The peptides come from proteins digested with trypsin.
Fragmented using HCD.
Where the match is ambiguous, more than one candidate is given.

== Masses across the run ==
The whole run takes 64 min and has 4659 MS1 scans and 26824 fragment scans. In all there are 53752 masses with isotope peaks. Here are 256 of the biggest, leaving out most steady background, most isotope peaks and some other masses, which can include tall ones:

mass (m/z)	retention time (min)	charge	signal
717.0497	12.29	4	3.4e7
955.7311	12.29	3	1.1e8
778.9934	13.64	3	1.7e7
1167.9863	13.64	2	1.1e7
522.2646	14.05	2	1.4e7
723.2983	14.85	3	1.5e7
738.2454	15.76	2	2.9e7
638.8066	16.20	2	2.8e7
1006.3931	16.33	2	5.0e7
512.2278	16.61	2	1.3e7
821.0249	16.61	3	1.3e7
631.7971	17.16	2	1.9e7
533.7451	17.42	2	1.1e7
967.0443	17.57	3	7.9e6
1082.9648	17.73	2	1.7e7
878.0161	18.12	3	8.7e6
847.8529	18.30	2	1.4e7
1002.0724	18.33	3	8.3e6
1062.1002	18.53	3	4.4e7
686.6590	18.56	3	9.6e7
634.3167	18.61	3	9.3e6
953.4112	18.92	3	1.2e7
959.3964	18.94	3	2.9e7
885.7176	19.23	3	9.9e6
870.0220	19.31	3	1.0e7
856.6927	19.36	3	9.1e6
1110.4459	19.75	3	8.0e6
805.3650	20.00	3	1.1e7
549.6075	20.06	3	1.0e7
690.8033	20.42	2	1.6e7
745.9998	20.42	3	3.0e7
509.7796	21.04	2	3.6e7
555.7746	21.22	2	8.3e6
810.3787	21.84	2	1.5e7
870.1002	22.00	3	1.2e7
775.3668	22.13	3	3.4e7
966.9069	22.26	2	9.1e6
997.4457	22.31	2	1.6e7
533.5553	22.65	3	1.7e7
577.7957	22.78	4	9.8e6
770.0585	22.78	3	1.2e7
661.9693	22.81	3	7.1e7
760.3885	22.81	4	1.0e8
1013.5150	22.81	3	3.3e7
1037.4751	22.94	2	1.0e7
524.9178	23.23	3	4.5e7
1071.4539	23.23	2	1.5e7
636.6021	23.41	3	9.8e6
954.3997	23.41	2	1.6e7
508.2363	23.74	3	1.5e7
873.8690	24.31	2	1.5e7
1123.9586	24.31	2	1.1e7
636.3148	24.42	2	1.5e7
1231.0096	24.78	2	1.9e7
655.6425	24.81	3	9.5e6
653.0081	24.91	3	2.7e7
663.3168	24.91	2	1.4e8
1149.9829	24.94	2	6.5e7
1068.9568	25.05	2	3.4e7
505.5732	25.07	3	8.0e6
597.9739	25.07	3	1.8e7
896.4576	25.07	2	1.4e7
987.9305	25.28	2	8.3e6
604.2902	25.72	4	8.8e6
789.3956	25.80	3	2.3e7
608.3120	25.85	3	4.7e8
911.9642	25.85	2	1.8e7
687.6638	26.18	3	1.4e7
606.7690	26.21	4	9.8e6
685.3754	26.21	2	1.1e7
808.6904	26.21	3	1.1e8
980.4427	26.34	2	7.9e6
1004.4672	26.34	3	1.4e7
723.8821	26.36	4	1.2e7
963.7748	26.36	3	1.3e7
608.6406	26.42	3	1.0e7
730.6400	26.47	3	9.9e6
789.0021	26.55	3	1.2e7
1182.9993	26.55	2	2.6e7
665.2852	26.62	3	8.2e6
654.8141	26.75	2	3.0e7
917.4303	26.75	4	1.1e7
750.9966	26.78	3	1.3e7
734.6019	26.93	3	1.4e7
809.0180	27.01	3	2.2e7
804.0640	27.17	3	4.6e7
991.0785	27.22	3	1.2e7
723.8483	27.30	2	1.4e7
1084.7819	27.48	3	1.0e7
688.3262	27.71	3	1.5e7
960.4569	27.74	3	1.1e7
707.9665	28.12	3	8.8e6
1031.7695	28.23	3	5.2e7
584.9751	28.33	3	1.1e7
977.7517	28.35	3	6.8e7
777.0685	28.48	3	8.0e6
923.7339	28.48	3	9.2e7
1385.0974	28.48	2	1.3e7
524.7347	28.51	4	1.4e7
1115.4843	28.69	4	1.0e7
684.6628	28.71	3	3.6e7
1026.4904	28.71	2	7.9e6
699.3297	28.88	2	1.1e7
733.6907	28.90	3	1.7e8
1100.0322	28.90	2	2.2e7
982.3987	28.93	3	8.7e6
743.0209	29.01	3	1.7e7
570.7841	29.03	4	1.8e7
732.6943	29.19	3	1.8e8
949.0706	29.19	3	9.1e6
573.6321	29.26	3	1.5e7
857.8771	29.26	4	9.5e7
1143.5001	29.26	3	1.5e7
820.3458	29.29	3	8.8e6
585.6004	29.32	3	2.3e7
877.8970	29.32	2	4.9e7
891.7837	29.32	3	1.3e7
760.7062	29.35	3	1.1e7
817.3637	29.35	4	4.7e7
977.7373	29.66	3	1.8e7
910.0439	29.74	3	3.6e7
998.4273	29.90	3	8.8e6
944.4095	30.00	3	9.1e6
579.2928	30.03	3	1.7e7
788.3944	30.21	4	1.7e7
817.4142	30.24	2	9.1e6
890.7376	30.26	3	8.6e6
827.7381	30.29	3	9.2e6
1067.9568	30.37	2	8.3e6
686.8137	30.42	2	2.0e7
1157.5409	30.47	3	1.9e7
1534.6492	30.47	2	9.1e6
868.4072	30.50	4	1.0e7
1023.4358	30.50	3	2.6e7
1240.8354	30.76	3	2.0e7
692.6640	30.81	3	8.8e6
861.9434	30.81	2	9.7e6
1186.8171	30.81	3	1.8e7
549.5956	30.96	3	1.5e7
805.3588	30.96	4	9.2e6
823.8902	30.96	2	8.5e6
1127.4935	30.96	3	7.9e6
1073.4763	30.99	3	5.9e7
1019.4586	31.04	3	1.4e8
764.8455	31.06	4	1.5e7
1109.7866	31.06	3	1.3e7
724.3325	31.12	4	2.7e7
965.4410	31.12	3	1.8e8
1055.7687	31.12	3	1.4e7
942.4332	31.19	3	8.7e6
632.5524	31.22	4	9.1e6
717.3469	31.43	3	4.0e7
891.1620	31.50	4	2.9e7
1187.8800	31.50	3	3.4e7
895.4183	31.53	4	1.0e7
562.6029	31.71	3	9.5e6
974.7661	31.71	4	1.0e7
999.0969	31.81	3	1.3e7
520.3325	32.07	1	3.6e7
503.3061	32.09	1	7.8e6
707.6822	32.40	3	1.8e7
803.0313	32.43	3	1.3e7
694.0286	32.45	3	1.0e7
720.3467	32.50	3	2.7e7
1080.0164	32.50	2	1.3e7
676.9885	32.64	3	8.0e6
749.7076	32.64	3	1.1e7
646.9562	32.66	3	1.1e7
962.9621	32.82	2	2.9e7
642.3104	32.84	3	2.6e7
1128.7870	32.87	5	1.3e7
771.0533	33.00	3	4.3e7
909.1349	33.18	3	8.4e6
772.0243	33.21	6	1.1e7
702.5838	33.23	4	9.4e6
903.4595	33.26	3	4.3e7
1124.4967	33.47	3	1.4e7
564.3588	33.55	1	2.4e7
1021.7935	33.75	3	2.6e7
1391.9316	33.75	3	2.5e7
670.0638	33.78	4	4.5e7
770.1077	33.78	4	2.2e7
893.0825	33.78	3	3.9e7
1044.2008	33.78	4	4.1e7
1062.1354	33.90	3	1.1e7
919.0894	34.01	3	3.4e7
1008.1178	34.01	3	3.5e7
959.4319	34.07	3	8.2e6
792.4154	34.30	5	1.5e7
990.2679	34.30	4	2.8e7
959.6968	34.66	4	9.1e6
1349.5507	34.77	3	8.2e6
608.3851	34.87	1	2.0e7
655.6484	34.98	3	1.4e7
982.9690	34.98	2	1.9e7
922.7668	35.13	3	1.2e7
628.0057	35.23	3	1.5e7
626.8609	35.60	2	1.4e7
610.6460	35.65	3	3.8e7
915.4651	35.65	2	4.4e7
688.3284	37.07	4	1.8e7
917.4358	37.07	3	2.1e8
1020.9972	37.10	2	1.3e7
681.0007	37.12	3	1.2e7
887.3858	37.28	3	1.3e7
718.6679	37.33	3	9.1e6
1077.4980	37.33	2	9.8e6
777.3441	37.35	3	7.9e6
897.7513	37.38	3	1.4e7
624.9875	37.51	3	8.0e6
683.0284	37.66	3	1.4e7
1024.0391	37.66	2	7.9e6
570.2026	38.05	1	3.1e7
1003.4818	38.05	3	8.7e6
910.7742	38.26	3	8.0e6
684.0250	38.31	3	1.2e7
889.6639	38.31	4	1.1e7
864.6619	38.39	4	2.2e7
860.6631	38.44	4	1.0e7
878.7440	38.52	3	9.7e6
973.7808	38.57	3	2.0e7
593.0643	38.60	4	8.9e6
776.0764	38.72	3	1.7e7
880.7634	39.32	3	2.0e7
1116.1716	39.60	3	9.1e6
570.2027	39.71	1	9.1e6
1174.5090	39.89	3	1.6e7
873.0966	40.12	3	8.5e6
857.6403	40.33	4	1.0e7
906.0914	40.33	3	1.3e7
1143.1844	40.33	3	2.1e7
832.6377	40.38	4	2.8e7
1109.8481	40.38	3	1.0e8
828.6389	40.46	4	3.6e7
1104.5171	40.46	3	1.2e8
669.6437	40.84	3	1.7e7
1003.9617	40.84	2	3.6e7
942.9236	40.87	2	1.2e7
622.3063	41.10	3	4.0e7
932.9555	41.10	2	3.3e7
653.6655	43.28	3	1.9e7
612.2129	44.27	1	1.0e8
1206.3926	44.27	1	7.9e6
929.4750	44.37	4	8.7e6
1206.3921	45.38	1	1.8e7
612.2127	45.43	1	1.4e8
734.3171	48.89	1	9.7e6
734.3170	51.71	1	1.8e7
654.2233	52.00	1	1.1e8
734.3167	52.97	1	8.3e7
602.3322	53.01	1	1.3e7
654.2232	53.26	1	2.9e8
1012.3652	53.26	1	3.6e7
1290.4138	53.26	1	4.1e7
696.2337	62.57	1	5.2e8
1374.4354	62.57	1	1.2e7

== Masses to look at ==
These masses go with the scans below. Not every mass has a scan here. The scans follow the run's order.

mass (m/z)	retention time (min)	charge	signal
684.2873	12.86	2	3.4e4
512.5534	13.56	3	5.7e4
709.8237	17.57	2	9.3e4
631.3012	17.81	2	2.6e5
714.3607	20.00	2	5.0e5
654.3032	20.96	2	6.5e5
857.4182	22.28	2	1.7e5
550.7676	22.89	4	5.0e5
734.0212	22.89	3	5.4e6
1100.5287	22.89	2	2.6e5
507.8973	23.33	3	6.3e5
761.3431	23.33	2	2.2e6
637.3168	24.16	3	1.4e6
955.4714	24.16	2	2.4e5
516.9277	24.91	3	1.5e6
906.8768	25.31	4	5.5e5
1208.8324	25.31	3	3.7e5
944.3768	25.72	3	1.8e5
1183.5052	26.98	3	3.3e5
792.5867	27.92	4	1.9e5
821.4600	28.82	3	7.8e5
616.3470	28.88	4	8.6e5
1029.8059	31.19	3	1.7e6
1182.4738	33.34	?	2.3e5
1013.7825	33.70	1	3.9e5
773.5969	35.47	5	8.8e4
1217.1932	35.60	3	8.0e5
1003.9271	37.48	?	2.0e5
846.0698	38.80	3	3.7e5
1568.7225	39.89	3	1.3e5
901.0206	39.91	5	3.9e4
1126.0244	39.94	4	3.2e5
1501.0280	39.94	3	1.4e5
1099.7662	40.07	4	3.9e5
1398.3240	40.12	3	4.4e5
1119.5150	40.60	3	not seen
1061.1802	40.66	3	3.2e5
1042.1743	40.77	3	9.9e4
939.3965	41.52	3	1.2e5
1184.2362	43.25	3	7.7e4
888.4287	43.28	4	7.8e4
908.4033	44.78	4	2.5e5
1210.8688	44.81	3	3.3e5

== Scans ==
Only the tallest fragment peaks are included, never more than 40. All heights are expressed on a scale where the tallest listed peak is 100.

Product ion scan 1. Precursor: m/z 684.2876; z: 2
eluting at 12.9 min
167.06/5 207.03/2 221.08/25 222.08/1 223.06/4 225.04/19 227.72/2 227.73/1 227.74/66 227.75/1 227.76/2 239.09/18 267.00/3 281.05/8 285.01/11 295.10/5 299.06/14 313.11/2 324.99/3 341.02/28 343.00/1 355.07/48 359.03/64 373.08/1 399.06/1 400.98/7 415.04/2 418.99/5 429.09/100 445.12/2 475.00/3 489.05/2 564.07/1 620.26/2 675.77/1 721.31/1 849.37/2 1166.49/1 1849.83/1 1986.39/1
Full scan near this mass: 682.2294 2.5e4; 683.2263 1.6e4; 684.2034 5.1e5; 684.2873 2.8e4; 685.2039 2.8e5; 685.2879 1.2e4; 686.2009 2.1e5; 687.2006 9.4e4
Assignment: SNSETQTENSDR (90%)
Peak identities: y7 849.37, y5 620.26, y6 721.31, parent-NH3²⁺ 675.77, y10 1166.49

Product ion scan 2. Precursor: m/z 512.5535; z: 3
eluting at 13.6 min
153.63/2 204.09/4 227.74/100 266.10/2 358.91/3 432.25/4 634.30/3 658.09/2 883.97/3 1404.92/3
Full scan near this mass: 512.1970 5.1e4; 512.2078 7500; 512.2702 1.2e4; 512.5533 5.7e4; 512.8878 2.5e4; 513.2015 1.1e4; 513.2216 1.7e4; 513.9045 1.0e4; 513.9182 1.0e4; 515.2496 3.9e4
Assignment: GHSTSTDDTSDPTSK (60%)
Peak identities: y4 432.25, y6 634.30

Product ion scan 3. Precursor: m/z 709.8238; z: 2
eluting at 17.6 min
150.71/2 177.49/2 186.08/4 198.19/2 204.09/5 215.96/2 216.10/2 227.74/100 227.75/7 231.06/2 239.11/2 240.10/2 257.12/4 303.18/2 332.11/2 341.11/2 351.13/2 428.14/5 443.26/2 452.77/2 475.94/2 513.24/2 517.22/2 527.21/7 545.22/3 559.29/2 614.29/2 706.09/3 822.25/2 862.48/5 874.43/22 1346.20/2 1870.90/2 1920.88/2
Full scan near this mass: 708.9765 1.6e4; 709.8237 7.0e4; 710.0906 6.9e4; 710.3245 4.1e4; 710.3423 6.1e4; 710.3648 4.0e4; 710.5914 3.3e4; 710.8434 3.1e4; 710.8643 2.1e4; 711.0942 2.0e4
Assignment: DDQSVPANETSQK (60%)
Peak identities: y8 874.43, b5-H2O 527.21, b4-H2O 428.14, b5 545.22, b2 231.06, b3-H2O 341.11

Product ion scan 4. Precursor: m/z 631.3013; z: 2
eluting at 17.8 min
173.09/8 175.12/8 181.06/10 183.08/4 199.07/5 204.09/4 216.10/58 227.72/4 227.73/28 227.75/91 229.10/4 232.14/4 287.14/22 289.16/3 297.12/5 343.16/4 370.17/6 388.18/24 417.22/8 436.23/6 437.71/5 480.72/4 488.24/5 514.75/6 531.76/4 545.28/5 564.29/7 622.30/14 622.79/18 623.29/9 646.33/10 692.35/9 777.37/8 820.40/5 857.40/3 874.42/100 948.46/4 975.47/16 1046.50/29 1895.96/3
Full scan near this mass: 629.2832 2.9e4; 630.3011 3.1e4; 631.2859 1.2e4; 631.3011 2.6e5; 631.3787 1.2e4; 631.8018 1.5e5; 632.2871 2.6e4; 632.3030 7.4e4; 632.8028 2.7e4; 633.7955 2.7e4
Assignment: SQATPMTQGQGR (99%)
Peak identities: y8 874.42, b2 216.10, y10 1046.50, b4 388.18, b3 287.14, parent-H2O²⁺ M+1 622.79, y9 975.47, parent-H2O²⁺ 622.30, y6 646.33, y4 417.22, y7 777.37, y1 175.12, int AT 173.09, y10-H2O²⁺ 514.75, b4-H2O 370.17, y5 545.28, b2-NH3 199.07, y8²⁺ 437.71, y9²⁺ 488.24, int PM 229.10, y2 232.14

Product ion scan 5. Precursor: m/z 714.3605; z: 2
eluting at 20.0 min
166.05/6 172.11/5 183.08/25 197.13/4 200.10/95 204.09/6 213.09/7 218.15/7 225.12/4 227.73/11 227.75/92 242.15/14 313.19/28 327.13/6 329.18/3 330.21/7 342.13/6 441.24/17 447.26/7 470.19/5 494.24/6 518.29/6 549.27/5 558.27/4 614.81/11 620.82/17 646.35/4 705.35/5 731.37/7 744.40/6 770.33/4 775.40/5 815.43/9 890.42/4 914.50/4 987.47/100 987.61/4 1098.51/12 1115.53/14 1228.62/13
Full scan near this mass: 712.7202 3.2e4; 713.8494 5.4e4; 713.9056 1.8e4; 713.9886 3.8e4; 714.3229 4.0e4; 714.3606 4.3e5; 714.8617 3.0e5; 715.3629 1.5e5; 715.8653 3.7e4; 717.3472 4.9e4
Assignment: AQIQPDEQATQAK (99%)
Peak identities: y9 987.47, b2 200.10, b3 313.19, b2-NH3 183.08, b4 441.24, int QI 242.15, y10 1115.53, y11 1228.62, y10-NH3 1098.51, y11²⁺ 614.81, int PD 213.09, y4 447.26, y2 218.15, y9²⁺ 494.24, y5 518.29, int PDE 342.13, int QPDE 470.19, y10-H2O²⁺ 549.27, y7 775.40, parent-H2O²⁺ 705.35, a2 172.11, y10²⁺ 558.27, y6 646.35, y8 890.42, y3-NH3 329.18

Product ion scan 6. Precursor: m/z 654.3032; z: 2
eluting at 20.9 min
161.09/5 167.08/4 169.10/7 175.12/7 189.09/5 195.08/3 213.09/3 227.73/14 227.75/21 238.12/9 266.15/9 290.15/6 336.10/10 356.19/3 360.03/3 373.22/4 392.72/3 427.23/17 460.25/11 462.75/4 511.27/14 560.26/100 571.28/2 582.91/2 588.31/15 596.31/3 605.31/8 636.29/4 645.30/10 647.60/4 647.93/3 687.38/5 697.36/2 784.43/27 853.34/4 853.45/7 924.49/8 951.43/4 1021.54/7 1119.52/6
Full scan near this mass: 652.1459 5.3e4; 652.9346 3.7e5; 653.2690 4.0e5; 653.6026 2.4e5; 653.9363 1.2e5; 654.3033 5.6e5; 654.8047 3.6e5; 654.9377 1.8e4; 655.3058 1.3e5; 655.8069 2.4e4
Assignment: STPAS[+79.9663]PVQSPTR (99%)
Peak identities: y10²⁺ 560.26, y7 784.43, y8-H3PO4²⁺ 427.23, y5 588.31, y10-H3PO4²⁺ 511.27, y4 460.25, int PAS[+79.9663] 336.10, parent-H2O²⁺ 645.30, y9-H3PO4 924.49, parent-H3PO4²⁺ 605.31, y10-H3PO4 1021.54, y1 175.12, int PA 169.10, y8-H3PO4 853.45, y10 1119.52, a2 161.09, y6 687.38, b2 189.09, y3 373.22, y9-H3PO4²⁺ 462.75, y8 951.43, y7²⁺ 392.72, y3-NH3 356.19, y5-NH3 571.28

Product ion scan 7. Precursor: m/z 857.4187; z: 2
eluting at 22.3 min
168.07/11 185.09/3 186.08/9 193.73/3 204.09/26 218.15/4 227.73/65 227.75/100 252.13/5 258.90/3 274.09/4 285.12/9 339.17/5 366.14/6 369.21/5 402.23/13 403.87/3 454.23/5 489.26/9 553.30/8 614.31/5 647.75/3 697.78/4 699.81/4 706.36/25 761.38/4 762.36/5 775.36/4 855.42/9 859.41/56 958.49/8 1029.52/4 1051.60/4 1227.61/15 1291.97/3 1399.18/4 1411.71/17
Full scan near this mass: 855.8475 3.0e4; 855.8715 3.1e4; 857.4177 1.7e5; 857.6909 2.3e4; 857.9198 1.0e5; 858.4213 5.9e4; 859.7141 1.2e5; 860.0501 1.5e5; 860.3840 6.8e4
Assignment: SSQPSPTAVPASDSPSAK (99%)
Peak identities: y9 859.41, y15²⁺ 706.36, y15 1411.71, y13 1227.61, y4 402.23, b9 855.42, b3-H2O 285.12, y5 489.26, int PSPTAV 553.30, y10 958.49, int PSPTA 454.23, int PTAV 369.21, y8 762.36, y13²⁺ 614.31, y11 1029.52, y16-H2O²⁺ 761.38, y2 218.15

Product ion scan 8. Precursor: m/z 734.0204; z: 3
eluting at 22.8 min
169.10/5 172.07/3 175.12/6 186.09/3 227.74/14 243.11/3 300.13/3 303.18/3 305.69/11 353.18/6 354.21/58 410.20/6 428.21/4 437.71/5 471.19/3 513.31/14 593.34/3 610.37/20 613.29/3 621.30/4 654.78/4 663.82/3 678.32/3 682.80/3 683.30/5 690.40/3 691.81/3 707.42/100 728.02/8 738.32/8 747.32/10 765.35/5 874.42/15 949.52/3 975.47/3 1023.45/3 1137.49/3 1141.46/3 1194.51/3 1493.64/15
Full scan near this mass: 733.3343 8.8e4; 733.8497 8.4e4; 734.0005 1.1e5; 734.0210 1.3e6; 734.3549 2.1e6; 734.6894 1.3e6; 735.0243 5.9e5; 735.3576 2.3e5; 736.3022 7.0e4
Assignment: PAPSGPGGGSGGGSGGGGGGQPPPLQR (90%)
Peak identities: y6 707.42, y6²⁺ 354.21, y5 610.37, b21 1493.64, y4 513.31, y5²⁺ 305.69, parent-H2O³⁺ 728.02, b5 410.20, y1 175.12, b4 353.18, b2 169.10, b10 765.35, b8 621.30, b14 1023.45, int GGGQ 300.13, y6-NH3 690.40, int GGQ 243.11, int GQ 186.09, b17 1194.51, y9 949.52, y2 303.18, b9 678.32, y5-NH3 593.34, int GGG 172.07, b16 1137.49

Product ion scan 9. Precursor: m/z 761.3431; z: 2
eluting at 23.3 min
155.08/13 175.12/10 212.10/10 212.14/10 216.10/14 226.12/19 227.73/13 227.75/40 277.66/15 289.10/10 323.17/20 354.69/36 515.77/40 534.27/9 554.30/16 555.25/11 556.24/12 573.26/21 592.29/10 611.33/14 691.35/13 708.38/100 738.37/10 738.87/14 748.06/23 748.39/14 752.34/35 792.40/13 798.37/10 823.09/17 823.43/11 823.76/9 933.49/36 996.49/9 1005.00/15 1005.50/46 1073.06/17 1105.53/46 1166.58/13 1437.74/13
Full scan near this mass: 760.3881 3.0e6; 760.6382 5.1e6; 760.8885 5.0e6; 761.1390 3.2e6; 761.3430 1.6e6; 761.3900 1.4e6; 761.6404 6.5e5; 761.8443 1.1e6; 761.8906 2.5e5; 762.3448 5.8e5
Assignment: QC[+57.0215]QPTDTVC[+57.0215]ASVR (99%)
Peak identities: y10 1105.53, parent-H2O²⁺ 752.34, y6 691.35, y7 792.40, b2 289.10, y1 175.12, y5 592.29
Probable co-eluting peptide: QTSQQPAGPPAQQRPPPQGGPPQPGPGPQR, 4+, precursor 760.39. Ions: y5 554.30, b5 573.26, y6 611.33, y7 708.38, b8 798.37, y9 933.49

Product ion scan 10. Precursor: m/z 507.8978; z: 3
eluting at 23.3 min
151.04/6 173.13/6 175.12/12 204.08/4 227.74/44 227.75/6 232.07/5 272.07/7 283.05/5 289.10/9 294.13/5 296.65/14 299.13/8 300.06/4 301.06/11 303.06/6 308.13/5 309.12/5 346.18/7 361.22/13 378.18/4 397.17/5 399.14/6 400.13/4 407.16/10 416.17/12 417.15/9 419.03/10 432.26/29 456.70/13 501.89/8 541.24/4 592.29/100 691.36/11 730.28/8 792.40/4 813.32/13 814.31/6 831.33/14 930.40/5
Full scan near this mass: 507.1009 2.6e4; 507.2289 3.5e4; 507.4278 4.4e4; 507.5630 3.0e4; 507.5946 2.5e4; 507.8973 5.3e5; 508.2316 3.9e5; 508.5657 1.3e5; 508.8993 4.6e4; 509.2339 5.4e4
Same neutral mass as scan 9, at another charge and at about the same time. Recurring here: that scan's b2, y1, y5, y6 and y7.
Assignment: QC[+57.0215]QPTDTVC[+57.0215]ASVR (99%)
Peak identities: y5 592.29, y4 432.26, b7 831.33, y5²⁺ 296.65, b7-H2O 813.32, y3 361.22, y1 175.12, y6 691.36, b3 417.15, b2 289.10, parent-H2O³⁺ 501.89, b6 730.28, b2-NH3 272.07, y6²⁺ 346.18, b3-H2O 399.14, b8 930.40, int C[+57.0215]A 232.07, int C[+57.0215]A-CO 204.08, b3-NH3 400.13, y7 792.40

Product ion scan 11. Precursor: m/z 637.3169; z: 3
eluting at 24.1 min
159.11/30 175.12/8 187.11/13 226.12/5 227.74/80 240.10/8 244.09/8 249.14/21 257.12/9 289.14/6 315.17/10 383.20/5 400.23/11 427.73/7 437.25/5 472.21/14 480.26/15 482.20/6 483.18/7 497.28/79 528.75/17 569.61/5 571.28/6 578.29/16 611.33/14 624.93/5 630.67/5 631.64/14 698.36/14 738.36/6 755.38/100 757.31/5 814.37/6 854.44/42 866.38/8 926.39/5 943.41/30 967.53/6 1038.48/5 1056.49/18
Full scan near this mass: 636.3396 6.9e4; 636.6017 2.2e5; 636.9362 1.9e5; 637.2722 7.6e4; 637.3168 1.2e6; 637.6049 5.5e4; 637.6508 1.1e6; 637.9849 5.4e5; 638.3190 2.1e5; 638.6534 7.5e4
Assignment: SVQQQDQELVGSNPPQR (99%)
Peak identities: y7 755.38, y4 497.28, y8 854.44, b8 943.41, a2 159.11, y4²⁺ 249.14, b9 1056.49, y4-NH3 480.26, y5 611.33, y6 698.36, parent-NH3³⁺ 631.64, b2 187.11, y3 400.23, b3 315.17, int QQ 257.12, y1 175.12, int QD 244.09, y8²⁺ 427.73, b5 571.28, b7 814.37, y7-NH3 738.36, y9 967.53, b9-H2O 1038.48, y3-NH3 383.20, b8-NH3 926.39, int PQ 226.12

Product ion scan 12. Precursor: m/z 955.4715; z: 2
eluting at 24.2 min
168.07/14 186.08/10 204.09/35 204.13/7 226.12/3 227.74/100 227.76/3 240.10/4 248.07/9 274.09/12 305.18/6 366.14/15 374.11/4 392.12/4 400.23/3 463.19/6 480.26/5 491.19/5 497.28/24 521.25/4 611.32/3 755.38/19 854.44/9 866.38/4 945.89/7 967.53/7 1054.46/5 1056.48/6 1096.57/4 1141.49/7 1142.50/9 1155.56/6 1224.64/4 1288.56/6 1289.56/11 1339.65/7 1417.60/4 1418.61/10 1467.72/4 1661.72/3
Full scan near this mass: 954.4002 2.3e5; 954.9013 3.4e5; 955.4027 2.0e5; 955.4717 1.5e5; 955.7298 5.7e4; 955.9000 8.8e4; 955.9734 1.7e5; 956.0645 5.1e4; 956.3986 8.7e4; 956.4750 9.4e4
Same neutral mass as scan 11, in a different charge state and at about the same time. The peaks in common include that scan's b9, y3, y4, y5, y7, y8 and y9.
Assignment: SVQQQDQELVGSNPPQR (99%)
Peak identities: y4 497.28, y7 755.38, y8 854.44, y9 967.53, y12 1339.65, b9 1056.48, b10 1155.56, y4-NH3 480.26, y13 1467.72, y11 1224.64, y10 1096.57, y3 400.23, y5 611.32
Probable co-eluting peptide: SC[+57.0215]SGVEFSTSGSSNTDTGK, 2+, precursor 954.40. Ions: y2 204.13, b2 248.07, y3 305.18, b4 392.12, b5 491.19, y5 521.25, y9 866.38, y11 1054.46, y12 1141.49, y13 1288.56, y14 1417.60

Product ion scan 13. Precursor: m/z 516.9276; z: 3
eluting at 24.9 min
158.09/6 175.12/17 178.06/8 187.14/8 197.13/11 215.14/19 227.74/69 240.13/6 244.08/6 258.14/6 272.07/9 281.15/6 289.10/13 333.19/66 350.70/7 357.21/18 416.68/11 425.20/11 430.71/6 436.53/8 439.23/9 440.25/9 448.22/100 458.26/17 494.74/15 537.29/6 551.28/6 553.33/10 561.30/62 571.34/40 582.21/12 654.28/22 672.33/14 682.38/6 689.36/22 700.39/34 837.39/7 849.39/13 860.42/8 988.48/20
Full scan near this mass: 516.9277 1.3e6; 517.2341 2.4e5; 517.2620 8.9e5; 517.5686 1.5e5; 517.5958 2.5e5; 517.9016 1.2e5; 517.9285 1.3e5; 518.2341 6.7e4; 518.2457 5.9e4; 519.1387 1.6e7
Assignment: KEVTIEC[+57.0215]QIDGTR (99%)
Peak identities: y4 448.22, y3 333.19, y5 561.30, b5 571.34, b6 700.39, y6 689.36, b8 988.48, int TI 215.14, b3 357.21, b4 458.26, y1 175.12, b8²⁺ 494.74, y6-NH3 672.33, y7 849.39, int C[+57.0215]Q 289.10, y7²⁺ 425.20, y7-NH3²⁺ 416.68, int TI-H2O 197.13, b5-H2O 553.33, b4-H2O 440.25, b7 860.42, int TI-CO 187.14, b6²⁺ 350.70, b7²⁺ 430.71, b2-H2O 240.13, b2 258.14, b9²⁺ 551.28, y5²⁺ 281.15, b6-H2O 682.38, y1-NH3 158.09

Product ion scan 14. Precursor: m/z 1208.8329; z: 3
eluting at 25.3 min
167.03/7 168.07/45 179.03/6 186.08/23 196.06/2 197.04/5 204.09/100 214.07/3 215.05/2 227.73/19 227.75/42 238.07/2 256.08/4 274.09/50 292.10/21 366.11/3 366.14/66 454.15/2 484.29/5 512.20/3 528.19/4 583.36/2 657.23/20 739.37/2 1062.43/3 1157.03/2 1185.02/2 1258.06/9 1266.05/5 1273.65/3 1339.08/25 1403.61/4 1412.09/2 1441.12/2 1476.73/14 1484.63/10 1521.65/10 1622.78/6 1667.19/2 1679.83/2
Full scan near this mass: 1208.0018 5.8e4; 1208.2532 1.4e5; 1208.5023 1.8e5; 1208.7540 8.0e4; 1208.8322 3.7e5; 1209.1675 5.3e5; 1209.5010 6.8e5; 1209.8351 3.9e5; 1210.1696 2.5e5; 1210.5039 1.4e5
Assignment: FN[+2350.8304]DTNVVHTVK (90%)
Peak identities: HexNAc 204.09, HexHexNAc 366.14, NeuAc-H2O 274.09, HexNAc-2H2O 168.07, HexNAc-H2O 186.08, NeuAc 292.10, HexHexNAcNeuAc 657.23, Y1 1476.73, Y1+Fuc 1622.78, y4 484.29, Hex2HexNAc 528.19, HexHexNAcFuc 512.20, Y0 1273.65, y5 583.36, Y2 1679.83

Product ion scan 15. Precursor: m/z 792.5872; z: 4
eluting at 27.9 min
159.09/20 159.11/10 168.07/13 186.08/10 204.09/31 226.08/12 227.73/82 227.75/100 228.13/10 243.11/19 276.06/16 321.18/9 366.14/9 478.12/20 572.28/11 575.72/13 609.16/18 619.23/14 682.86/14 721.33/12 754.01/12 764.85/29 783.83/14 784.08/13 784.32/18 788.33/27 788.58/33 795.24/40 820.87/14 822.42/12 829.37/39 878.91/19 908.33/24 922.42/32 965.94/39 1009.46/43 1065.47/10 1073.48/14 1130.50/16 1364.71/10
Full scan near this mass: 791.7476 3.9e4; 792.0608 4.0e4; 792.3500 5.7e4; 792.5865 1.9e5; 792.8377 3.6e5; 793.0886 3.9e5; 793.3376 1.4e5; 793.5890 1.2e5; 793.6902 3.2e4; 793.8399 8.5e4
Assignment: C[+57.0215]DSDMWINQSSSVESSTSSQEHLNHSSK (99%)
Peak identities: y19²⁺ 1009.46, b6 795.24, y15²⁺ 829.37, y18²⁺ 965.94, parent-NH3⁴⁺ M+1 788.58, y17²⁺ 922.42, y14²⁺ 764.85, parent-NH3⁴⁺ 788.33, b7 908.33, imm W 159.09, b4 478.12, int NQ 243.11, y16²⁺ 878.91, b5 609.16, b2 276.06, y21²⁺ 1130.50, y20²⁺ 1073.48, y21³⁺ 754.01, y7 822.42, y13²⁺ 721.33, y5 572.28, int IN 228.13, y3 321.18

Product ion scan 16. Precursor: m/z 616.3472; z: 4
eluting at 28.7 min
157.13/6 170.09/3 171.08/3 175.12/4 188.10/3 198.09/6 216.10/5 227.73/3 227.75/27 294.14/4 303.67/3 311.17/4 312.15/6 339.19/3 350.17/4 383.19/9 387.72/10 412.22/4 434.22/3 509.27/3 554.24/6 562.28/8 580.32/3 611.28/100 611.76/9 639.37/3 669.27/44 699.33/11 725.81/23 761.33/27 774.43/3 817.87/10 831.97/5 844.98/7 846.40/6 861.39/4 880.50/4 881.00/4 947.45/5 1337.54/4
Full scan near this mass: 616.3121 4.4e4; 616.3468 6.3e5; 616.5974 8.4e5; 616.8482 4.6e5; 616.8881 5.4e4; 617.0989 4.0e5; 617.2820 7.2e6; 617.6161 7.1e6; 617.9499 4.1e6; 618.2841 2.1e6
Assignment: APTAAPPPPPPSRPGVVVPPPPPNR (90%)
Peak identities: y7²⁺ 387.72, b18²⁺ 844.98, y16²⁺ 831.97, y17²⁺ M+1 881.00, y1 175.12, y17²⁺ 880.50, b5 412.22, y5 580.32, b6 509.27, y7 774.43, y6²⁺ 339.19

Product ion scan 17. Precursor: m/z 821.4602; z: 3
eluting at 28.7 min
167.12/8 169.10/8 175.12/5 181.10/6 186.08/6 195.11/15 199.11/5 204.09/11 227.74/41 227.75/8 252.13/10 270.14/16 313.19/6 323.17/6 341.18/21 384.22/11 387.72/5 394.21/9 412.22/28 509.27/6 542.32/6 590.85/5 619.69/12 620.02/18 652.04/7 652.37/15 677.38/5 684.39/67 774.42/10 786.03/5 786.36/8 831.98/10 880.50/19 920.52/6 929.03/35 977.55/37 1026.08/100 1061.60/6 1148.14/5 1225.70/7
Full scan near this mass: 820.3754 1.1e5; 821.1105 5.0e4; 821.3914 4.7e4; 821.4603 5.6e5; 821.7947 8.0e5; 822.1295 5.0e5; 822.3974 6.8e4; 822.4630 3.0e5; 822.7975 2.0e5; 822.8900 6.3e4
The same neutral mass as scan 16, in a different charge state and at about the same time. Recurring here: scan 16's b5, b6, y1, y7, y7²⁺, y16²⁺ and y17²⁺.
Assignment: APTAAPPPPPPSRPGVVVPPPPPNR (99%)
Peak identities: y20²⁺ 1026.08, y19²⁺ 977.55, y18²⁺ 929.03, b5 412.22, b4 341.18, y17²⁺ 880.50, b3 270.14, int PP 195.11, a5 384.22, y7 774.42, b3-H2O 252.13, y16²⁺ 831.98, b5-H2O 394.21, int PP-CO 167.12, b2 169.10, y12 1225.70, int PT-H2O 181.10, b4-H2O 323.17, y21²⁺ 1061.60, a4 313.19, b6 509.27, y18-NH3²⁺ 920.52, y7²⁺ 387.72, int PT 199.11, y1 175.12, y6 677.38

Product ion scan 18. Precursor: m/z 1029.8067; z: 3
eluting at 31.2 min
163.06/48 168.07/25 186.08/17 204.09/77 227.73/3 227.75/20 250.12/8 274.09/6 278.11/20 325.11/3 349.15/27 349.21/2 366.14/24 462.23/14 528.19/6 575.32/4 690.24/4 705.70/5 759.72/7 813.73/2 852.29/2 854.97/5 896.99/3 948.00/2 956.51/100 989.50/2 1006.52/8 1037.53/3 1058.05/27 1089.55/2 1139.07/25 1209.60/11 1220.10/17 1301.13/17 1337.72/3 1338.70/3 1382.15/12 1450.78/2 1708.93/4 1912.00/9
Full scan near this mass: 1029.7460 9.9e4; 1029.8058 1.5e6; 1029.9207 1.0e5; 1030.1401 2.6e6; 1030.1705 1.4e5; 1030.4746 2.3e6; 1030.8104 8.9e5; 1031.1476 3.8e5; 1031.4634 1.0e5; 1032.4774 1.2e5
Assignment: NYAIIKPIGFNETTK, glycosylated (about 1378 Da of glycan, composition uncertain) (90%)
Peak identities: Y1²⁺ 956.51, HexNAc 204.09, Y2²⁺ 1058.05, b3 349.15, Y3²⁺ 1139.07, HexNAc-2H2O 168.07, HexHexNAc 366.14, b2 278.11, Y4²⁺ 1220.10, HexNAc-H2O 186.08, Y5²⁺ 1301.13, b4 462.23, Y1 1912.00, a2 250.12, y9 1006.52, Y3³⁺ 759.72, Hex2HexNAc 528.19, Y0²⁺ 854.97, Y2³⁺ 705.70, b5 575.32, Y0 1708.93, y9-NH3 989.50, y3 349.21, Y4³⁺ 813.73

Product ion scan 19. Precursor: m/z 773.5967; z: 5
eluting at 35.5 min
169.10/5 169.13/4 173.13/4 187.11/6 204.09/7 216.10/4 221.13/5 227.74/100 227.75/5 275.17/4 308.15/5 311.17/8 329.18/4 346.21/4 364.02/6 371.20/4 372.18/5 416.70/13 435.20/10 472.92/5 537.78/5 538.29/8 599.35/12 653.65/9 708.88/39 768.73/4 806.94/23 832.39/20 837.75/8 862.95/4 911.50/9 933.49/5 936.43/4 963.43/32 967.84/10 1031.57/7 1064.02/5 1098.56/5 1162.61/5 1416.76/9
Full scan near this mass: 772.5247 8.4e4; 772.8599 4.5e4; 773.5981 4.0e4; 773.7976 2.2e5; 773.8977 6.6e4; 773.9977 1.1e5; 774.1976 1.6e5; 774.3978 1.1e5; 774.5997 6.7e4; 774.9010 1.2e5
Assignment: RYDPTQAMPPPPPLPSQYSQPVPPLSNSSLHIHSK (60%)
Peak identities: y13²⁺ 708.88, b8 963.43, y15²⁺ 806.94, b7 832.39, b7²⁺ 416.70, int PPPPPL 599.35, y27³⁺ 967.84, b3 435.20, y13 1416.76, y15³⁺ 538.29, y5²⁺ 311.17, y13³⁺ 472.92, b6-H2O²⁺ 372.18, b5-H2O²⁺ 308.15, y3 371.20, int SQ 216.10

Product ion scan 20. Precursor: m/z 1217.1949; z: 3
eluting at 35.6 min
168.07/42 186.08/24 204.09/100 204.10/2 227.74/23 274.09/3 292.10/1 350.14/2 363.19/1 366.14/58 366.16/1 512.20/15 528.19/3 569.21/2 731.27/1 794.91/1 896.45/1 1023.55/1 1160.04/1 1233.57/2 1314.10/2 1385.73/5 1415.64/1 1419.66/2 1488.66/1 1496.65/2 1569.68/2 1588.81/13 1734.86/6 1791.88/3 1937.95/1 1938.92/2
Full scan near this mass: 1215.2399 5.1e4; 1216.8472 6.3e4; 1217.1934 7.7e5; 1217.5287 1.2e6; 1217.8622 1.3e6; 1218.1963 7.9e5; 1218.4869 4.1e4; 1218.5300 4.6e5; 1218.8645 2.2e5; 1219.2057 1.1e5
Assignment: unidentified

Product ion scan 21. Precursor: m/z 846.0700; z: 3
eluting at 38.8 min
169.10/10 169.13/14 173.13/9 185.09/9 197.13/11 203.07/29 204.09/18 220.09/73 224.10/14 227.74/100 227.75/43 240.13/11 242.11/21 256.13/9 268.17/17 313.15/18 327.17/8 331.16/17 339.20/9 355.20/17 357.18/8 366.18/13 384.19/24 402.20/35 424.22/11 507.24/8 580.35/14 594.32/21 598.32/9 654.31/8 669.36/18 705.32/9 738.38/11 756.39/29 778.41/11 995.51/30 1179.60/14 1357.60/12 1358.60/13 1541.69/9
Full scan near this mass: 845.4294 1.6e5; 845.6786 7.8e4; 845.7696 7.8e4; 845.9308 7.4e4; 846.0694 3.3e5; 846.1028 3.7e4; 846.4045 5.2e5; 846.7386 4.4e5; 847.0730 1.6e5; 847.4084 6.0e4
Assignment: ASTAAPVASPAAPSPGSSGGGGFFSSLSN (90%)
Peak identities: y2 220.09, b5 402.20, b12 995.51, b9 756.39, y2-NH3 203.07, b5-H2O 384.19, b3-H2O 242.11, b4-H2O 313.15, b8 669.36, int APV 268.17, b4 331.16, int PVAS 355.20, b14 1179.60, int PV-CO 169.13, y15 M+1 1358.60, y15 1357.60, int AAP 240.13, b9-H2O 738.38, int PV 197.13, int PAAPS 424.22, int AP 169.10, int SP 185.09, b7 598.32, y17 1541.69, int AAPV 339.20, int ASP 256.13, int ASPA 327.17, y6 654.31, y5 507.24

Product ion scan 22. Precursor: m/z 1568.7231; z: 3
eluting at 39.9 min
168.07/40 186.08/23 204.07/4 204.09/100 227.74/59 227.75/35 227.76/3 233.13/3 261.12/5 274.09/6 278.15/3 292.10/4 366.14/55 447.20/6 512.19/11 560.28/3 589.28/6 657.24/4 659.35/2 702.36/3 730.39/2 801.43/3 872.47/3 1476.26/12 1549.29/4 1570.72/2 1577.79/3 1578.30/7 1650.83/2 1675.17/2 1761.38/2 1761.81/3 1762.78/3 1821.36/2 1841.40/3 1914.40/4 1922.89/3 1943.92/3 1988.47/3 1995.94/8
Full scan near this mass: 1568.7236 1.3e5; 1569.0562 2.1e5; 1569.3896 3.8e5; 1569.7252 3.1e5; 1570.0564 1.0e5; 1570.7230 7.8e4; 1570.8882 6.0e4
Assignment: unknown

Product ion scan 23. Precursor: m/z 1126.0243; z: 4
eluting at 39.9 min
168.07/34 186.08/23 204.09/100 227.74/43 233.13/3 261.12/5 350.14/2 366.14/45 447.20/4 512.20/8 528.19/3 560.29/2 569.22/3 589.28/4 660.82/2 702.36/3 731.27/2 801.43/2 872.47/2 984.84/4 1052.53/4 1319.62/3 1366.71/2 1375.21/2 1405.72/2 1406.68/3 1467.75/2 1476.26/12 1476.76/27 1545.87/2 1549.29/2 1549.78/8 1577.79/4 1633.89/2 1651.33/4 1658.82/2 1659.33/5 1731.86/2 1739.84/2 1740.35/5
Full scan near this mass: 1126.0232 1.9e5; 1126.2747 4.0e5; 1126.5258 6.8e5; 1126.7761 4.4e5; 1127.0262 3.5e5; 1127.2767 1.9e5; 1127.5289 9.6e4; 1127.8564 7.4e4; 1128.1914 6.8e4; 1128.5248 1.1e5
Assignment: AAPYWIVAPHNLVLSPGENGTLIC[+57.0215]R plus an N-glycan near 1753 Da; its composition is open (90%)
Peak identities: HexNAc 204.09, HexHexNAc 366.14, HexNAc-2H2O 168.07, Y1²⁺ M+1 1476.76, HexNAc-H2O 186.08, Y1²⁺ 1476.26, HexHexNAcFuc 512.20, Y3²⁺ M+1 1659.33, Y4²⁺ M+1 1740.35, int PY 261.12, Y2²⁺ 1577.79, int PYW 447.20, b5 589.28, int PY-CO 233.13, Hex2HexNAc 528.19, b6 702.36, int PYWI 560.29, b7 801.43, Y3²⁺ 1658.82, Y1+Fuc²⁺ 1549.29, b8 872.47, b14 1545.87, Y4²⁺ 1739.84

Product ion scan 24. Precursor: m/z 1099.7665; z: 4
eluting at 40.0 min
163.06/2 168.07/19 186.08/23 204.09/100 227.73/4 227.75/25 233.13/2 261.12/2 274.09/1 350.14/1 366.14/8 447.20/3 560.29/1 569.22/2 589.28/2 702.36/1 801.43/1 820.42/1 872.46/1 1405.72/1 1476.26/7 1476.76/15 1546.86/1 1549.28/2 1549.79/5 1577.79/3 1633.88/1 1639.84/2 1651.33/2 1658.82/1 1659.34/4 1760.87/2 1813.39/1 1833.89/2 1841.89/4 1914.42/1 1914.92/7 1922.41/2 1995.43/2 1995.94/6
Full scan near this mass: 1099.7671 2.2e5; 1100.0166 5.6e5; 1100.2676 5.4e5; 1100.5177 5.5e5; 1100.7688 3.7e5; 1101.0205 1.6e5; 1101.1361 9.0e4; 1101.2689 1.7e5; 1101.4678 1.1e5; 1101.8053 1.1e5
Assignment: unassigned

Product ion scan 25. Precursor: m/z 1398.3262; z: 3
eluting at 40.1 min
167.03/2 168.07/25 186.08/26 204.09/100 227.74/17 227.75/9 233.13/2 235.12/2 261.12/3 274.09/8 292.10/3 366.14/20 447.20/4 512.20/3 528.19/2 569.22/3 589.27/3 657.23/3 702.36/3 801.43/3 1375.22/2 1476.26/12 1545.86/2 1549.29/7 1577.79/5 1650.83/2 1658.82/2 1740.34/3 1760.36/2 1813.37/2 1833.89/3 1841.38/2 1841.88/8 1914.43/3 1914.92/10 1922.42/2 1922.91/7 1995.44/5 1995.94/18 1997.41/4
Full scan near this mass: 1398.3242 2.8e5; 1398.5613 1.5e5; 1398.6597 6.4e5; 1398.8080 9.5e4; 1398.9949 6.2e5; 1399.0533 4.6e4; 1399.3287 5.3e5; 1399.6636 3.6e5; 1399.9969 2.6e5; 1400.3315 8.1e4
Assignment: no peptide assigned

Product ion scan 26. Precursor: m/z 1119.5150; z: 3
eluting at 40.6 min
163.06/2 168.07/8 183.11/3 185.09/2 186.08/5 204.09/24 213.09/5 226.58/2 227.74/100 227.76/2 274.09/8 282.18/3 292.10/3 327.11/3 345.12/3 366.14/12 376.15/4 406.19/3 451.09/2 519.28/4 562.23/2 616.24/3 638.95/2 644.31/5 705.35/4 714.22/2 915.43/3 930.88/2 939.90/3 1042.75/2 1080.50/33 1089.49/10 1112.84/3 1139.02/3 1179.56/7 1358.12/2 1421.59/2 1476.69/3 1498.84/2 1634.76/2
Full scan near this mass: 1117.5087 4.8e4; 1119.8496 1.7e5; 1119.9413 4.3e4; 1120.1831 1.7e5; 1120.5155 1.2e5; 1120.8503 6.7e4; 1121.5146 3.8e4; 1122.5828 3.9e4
Assignment: VTVPSC[+57.0215]PSSPC[+57.0215]SSVTSSTENLVPDYWIDGSK (60%)
Peak identities: y9 1080.50, y10 1179.56, b6 644.31, y5 519.28, y6 705.35, int PDY 376.15, int PSC[+57.0215]PSS 616.24, b9 915.43, y4 406.19, b2-H2O 183.11, b3-H2O 282.18, int PSC[+57.0215] 345.12, int PSC[+57.0215]-H2O 327.11, int PDYW 562.23

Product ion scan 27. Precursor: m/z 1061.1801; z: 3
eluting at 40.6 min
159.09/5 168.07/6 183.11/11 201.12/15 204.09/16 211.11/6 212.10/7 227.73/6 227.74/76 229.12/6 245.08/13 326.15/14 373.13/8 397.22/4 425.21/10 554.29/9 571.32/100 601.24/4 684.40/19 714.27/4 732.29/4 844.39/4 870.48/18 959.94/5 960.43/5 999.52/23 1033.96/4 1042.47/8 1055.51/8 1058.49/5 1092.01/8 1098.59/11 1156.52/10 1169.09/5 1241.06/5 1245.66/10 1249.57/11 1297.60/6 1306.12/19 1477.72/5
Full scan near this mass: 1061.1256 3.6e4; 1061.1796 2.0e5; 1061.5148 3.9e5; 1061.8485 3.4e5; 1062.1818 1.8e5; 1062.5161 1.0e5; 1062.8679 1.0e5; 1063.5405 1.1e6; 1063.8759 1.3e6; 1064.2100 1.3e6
Assignment: EVDEQMLNVQNK[+57.0215]NSSYFVEWIPNNVK (35%)
Peak identities: y5 571.32, y8 999.52, b21²⁺ 1306.12, y6 684.40, y7 870.48, a2 201.12, int PNN 326.15, int DE 245.08, y9 1098.59, b20²⁺ 1249.57, y10 1245.66, int PNNV 425.21, b19²⁺ 1156.52, y5-NH3 554.29, b18²⁺ 1092.01, int DEQ 373.13, b17²⁺ 1042.47, parent-NH3³⁺ 1055.51, int PN 212.10, b21-NH3²⁺ 1297.60, b2 229.12, b2-H2O 211.11, b16-NH3²⁺ 960.43, y19²⁺ 1169.09, b20-NH3²⁺ 1241.06, b9 1058.49, imm W 159.09, b16-H2O²⁺ 959.94, b6-H2O 714.27, b5 601.24, b17-NH3²⁺ 1033.96, b6 732.29

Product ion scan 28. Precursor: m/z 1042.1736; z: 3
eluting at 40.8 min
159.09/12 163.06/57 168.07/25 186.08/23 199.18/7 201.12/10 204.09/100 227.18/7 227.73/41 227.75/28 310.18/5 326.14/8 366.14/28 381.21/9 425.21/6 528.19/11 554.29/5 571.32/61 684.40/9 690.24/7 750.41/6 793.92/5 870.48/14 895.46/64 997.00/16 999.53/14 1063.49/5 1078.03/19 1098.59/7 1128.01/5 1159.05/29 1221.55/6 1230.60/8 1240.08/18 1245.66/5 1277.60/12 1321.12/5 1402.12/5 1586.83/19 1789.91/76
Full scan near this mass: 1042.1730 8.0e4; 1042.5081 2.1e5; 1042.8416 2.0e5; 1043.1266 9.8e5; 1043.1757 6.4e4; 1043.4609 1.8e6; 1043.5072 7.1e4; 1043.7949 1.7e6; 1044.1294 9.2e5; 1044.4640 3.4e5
Assignment: EVDEQMLNVQNKNSSYFVEWIPNNVK (60%)
Peak identities: y5 571.32, y8 999.53, y7 870.48, b21²⁺ 1277.60, imm W 159.09, a2 201.12, y6 684.40, y9 1098.59, b18²⁺ 1063.49, y5-NH3 554.29, b19²⁺ 1128.01, y10 1245.66

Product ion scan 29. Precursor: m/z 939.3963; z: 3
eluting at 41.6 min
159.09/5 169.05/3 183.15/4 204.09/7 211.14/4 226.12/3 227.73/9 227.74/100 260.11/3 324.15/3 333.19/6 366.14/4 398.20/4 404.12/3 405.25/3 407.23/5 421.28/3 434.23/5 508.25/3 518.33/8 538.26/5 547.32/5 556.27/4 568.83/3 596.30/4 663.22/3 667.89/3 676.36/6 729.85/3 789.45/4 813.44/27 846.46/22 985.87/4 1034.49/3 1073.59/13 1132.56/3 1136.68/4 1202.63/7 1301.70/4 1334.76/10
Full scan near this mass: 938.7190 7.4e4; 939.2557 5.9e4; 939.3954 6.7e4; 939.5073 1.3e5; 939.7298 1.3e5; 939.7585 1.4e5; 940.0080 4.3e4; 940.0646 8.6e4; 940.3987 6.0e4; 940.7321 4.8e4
Assignment: MQC[+57.0215]DQSSGDC[+57.0215]WC[+57.0215]VDQLGLELTGTR (90%)
Peak identities: y8 846.46, y11 1202.63, y6 676.36, y3 333.19, y4 434.23, y5 547.32, imm W 159.09, y7 789.45, y12 1301.70, b2 260.11, b5 663.22, int QC[+57.0215]D 404.12
Probable co-eluting peptide: ASPATQPPPLLPPSNPGPDATVVGSAPTPLLPPSATAAAK, 4+, precursor 939.26. Ions: b6 556.27, y9 813.44, b11 1073.59, y14 1334.76

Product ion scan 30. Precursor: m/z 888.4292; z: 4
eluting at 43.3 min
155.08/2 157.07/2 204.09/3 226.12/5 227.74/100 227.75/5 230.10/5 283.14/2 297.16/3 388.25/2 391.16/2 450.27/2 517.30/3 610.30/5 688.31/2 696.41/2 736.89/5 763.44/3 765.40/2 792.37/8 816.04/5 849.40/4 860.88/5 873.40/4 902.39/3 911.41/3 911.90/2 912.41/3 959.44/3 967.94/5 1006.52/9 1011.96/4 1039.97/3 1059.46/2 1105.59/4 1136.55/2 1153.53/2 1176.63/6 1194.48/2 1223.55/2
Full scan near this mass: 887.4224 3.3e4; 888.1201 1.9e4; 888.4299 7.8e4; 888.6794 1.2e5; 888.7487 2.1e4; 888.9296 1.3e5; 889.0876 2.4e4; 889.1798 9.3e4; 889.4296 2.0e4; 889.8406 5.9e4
Assignment: C[+57.0215]PPGVVPAC[+57.0215]HNSEDTVTISGPQAAVNEFVEQLK (90%)
Peak identities: y8 1006.52, y10 1176.63, b18²⁺ 967.94, b6 610.30, a2 230.10, b16²⁺ 860.88, y13²⁺ 736.89, y9 1105.59, y4 517.30, y6 763.44, b20²⁺ 1039.97, b17²⁺ 911.41, int PQA 297.16, b17-H2O²⁺ 902.39, y3 388.25, int PPGVV 450.27, int NEF 391.16, int GPQ 283.14, y14²⁺ 765.40

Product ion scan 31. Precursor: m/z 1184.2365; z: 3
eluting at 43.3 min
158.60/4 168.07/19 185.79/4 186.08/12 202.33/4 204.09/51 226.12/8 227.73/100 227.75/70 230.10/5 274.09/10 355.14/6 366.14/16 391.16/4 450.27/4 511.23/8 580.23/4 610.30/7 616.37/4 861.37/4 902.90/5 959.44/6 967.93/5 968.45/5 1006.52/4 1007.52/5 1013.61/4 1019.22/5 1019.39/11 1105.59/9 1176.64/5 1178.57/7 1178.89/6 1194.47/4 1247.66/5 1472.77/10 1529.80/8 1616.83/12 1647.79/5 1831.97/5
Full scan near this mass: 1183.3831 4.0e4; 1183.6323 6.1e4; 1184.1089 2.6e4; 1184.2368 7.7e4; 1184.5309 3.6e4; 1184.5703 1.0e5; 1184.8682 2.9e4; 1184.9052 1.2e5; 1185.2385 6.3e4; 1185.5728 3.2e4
The same neutral mass as scan 30, at another charge and at about the same time. The peaks in common include scan 30's b6, b18²⁺, y8, y9 and y10.
Assignment: C[+57.0215]PPGVVPAC[+57.0215]HNSEDTVTISGPQAAVNEFVEQLK (90%)
Peak identities: y15 1616.83, y13 1472.77, y9 1105.59, b5 511.23, y14 1529.80, b6 610.30, parent-NH3³⁺ 1178.57, b18-NH3²⁺ 959.44, b3 355.14, b17-NH3²⁺ 902.90, a2 230.10, b18²⁺ 967.93, y11 1247.66, y19-NH3²⁺ 1007.52, y10 1176.64, int PAC[+57.0215]HN 580.23, int PPGVV 450.27, y8 1006.52, y5 616.37, int NEF 391.16

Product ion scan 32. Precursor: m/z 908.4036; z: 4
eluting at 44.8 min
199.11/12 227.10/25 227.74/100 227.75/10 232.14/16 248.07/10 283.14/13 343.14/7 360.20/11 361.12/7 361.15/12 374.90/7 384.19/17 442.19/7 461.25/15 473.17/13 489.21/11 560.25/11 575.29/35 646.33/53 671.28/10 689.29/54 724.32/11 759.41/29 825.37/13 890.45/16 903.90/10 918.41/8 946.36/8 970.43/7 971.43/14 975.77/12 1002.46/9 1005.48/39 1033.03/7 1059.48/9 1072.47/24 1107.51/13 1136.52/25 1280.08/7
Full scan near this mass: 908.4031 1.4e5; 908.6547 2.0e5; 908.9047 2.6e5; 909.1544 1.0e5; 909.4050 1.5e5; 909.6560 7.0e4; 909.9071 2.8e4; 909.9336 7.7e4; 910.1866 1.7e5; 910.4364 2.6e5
Assignment: C[+57.0215]SLQAEPGQTPESQGGPAPEMDNLMDMLANTQGR (99%)
Peak identities: b6 689.29, y6 646.33, y9 1005.48, y5 575.29, y7 759.41, y10 1136.52, int EP 227.10, b10 1072.47, int PGQT 384.19, y8 890.45, y2 232.14, y4 461.25, b9 971.43, int PGQ 283.14, int PEMD 473.17, int TP 199.11, b3 361.15, b4 489.21, y3 360.20, b5 560.25, b6-H2O 671.28, b2 248.07, parent-H2O⁴⁺ 903.90, y18²⁺ 1002.46, y20²⁺ 1059.48, y16²⁺ 918.41, int PESQ 442.19, int MDN 361.12, b3-H2O 343.14, y24²⁺ 1280.08

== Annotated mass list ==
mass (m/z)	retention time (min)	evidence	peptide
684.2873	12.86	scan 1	SNSETQTENSDR
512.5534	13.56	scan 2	GHSTSTDDTSDPTSK (uncertain)
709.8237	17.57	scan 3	DDQSVPANETSQK (uncertain)
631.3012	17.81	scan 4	SQATPMTQGQGR
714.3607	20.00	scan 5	AQIQPDEQATQAK
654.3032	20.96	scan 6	STPAS[+79.9663]PVQSPTR
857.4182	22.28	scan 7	SSQPSPTAVPASDSPSAK
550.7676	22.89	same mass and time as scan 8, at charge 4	PAPSGPGGGSGGGSGGGGGGQPPPLQR
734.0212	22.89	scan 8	PAPSGPGGGSGGGSGGGGGGQPPPLQR
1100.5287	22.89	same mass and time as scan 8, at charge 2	PAPSGPGGGSGGGSGGGGGGQPPPLQR
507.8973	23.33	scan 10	QC[+57.0215]QPTDTVC[+57.0215]ASVR
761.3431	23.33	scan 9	QC[+57.0215]QPTDTVC[+57.0215]ASVR
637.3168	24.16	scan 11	SVQQQDQELVGSNPPQR
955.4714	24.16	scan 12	SVQQQDQELVGSNPPQR
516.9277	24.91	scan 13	KEVTIEC[+57.0215]QIDGTR
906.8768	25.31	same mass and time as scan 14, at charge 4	FN[+2350.8304]DTNVVHTVK
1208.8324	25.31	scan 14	FN[+2350.8304]DTNVVHTVK
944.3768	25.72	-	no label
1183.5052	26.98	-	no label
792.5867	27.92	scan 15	C[+57.0215]DSDMWINQSSSVESSTSSQEHLNHSSK
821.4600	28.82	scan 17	APTAAPPPPPPSRPGVVVPPPPPNR
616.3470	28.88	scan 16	APTAAPPPPPPSRPGVVVPPPPPNR
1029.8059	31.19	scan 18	NYAIIKPIGFNETTK plus an N-glycan near 1378 Da; its composition is open
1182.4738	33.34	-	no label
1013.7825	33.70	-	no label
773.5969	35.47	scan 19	RYDPTQAMPPPPPLPSQYSQPVPPLSNSSLHIHSK (uncertain)
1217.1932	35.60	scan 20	no label
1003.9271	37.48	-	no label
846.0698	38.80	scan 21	ASTAAPVASPAAPSPGSSGGGGFFSSLSN
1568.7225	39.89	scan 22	no label
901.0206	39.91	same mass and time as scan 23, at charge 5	AAPYWIVAPHNLVLSPGENGTLIC[+57.0215]R, glycosylated (about 1753 Da of glycan, composition uncertain)
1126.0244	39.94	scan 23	AAPYWIVAPHNLVLSPGENGTLIC[+57.0215]R, glycosylated (about 1753 Da of glycan, composition uncertain)
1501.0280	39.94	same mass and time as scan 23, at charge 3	AAPYWIVAPHNLVLSPGENGTLIC[+57.0215]R, glycosylated (about 1753 Da of glycan, composition uncertain)
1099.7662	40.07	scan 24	no label
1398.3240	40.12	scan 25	no label
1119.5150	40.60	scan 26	VTVPSC[+57.0215]PSSPC[+57.0215]SSVTSSTENLVPDYWIDGSK (uncertain)
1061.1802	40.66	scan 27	EVDEQMLNVQNK[+57.0215]NSSYFVEWIPNNVK (only a guess)
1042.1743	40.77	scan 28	EVDEQMLNVQNKNSSYFVEWIPNNVK (uncertain)
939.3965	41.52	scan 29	MQC[+57.0215]DQSSGDC[+57.0215]WC[+57.0215]VDQLGLELTGTR
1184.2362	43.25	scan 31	C[+57.0215]PPGVVPAC[+57.0215]HNSEDTVTISGPQAAVNEFVEQLK
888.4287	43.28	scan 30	C[+57.0215]PPGVVPAC[+57.0215]HNSEDTVTISGPQAAVNEFVEQLK
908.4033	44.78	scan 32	C[+57.0215]SLQAEPGQTPESQGGPAPEMDNLMDMLANTQGR
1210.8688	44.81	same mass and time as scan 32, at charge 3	C[+57.0215]SLQAEPGQTPESQGGPAPEMDNLMDMLANTQGR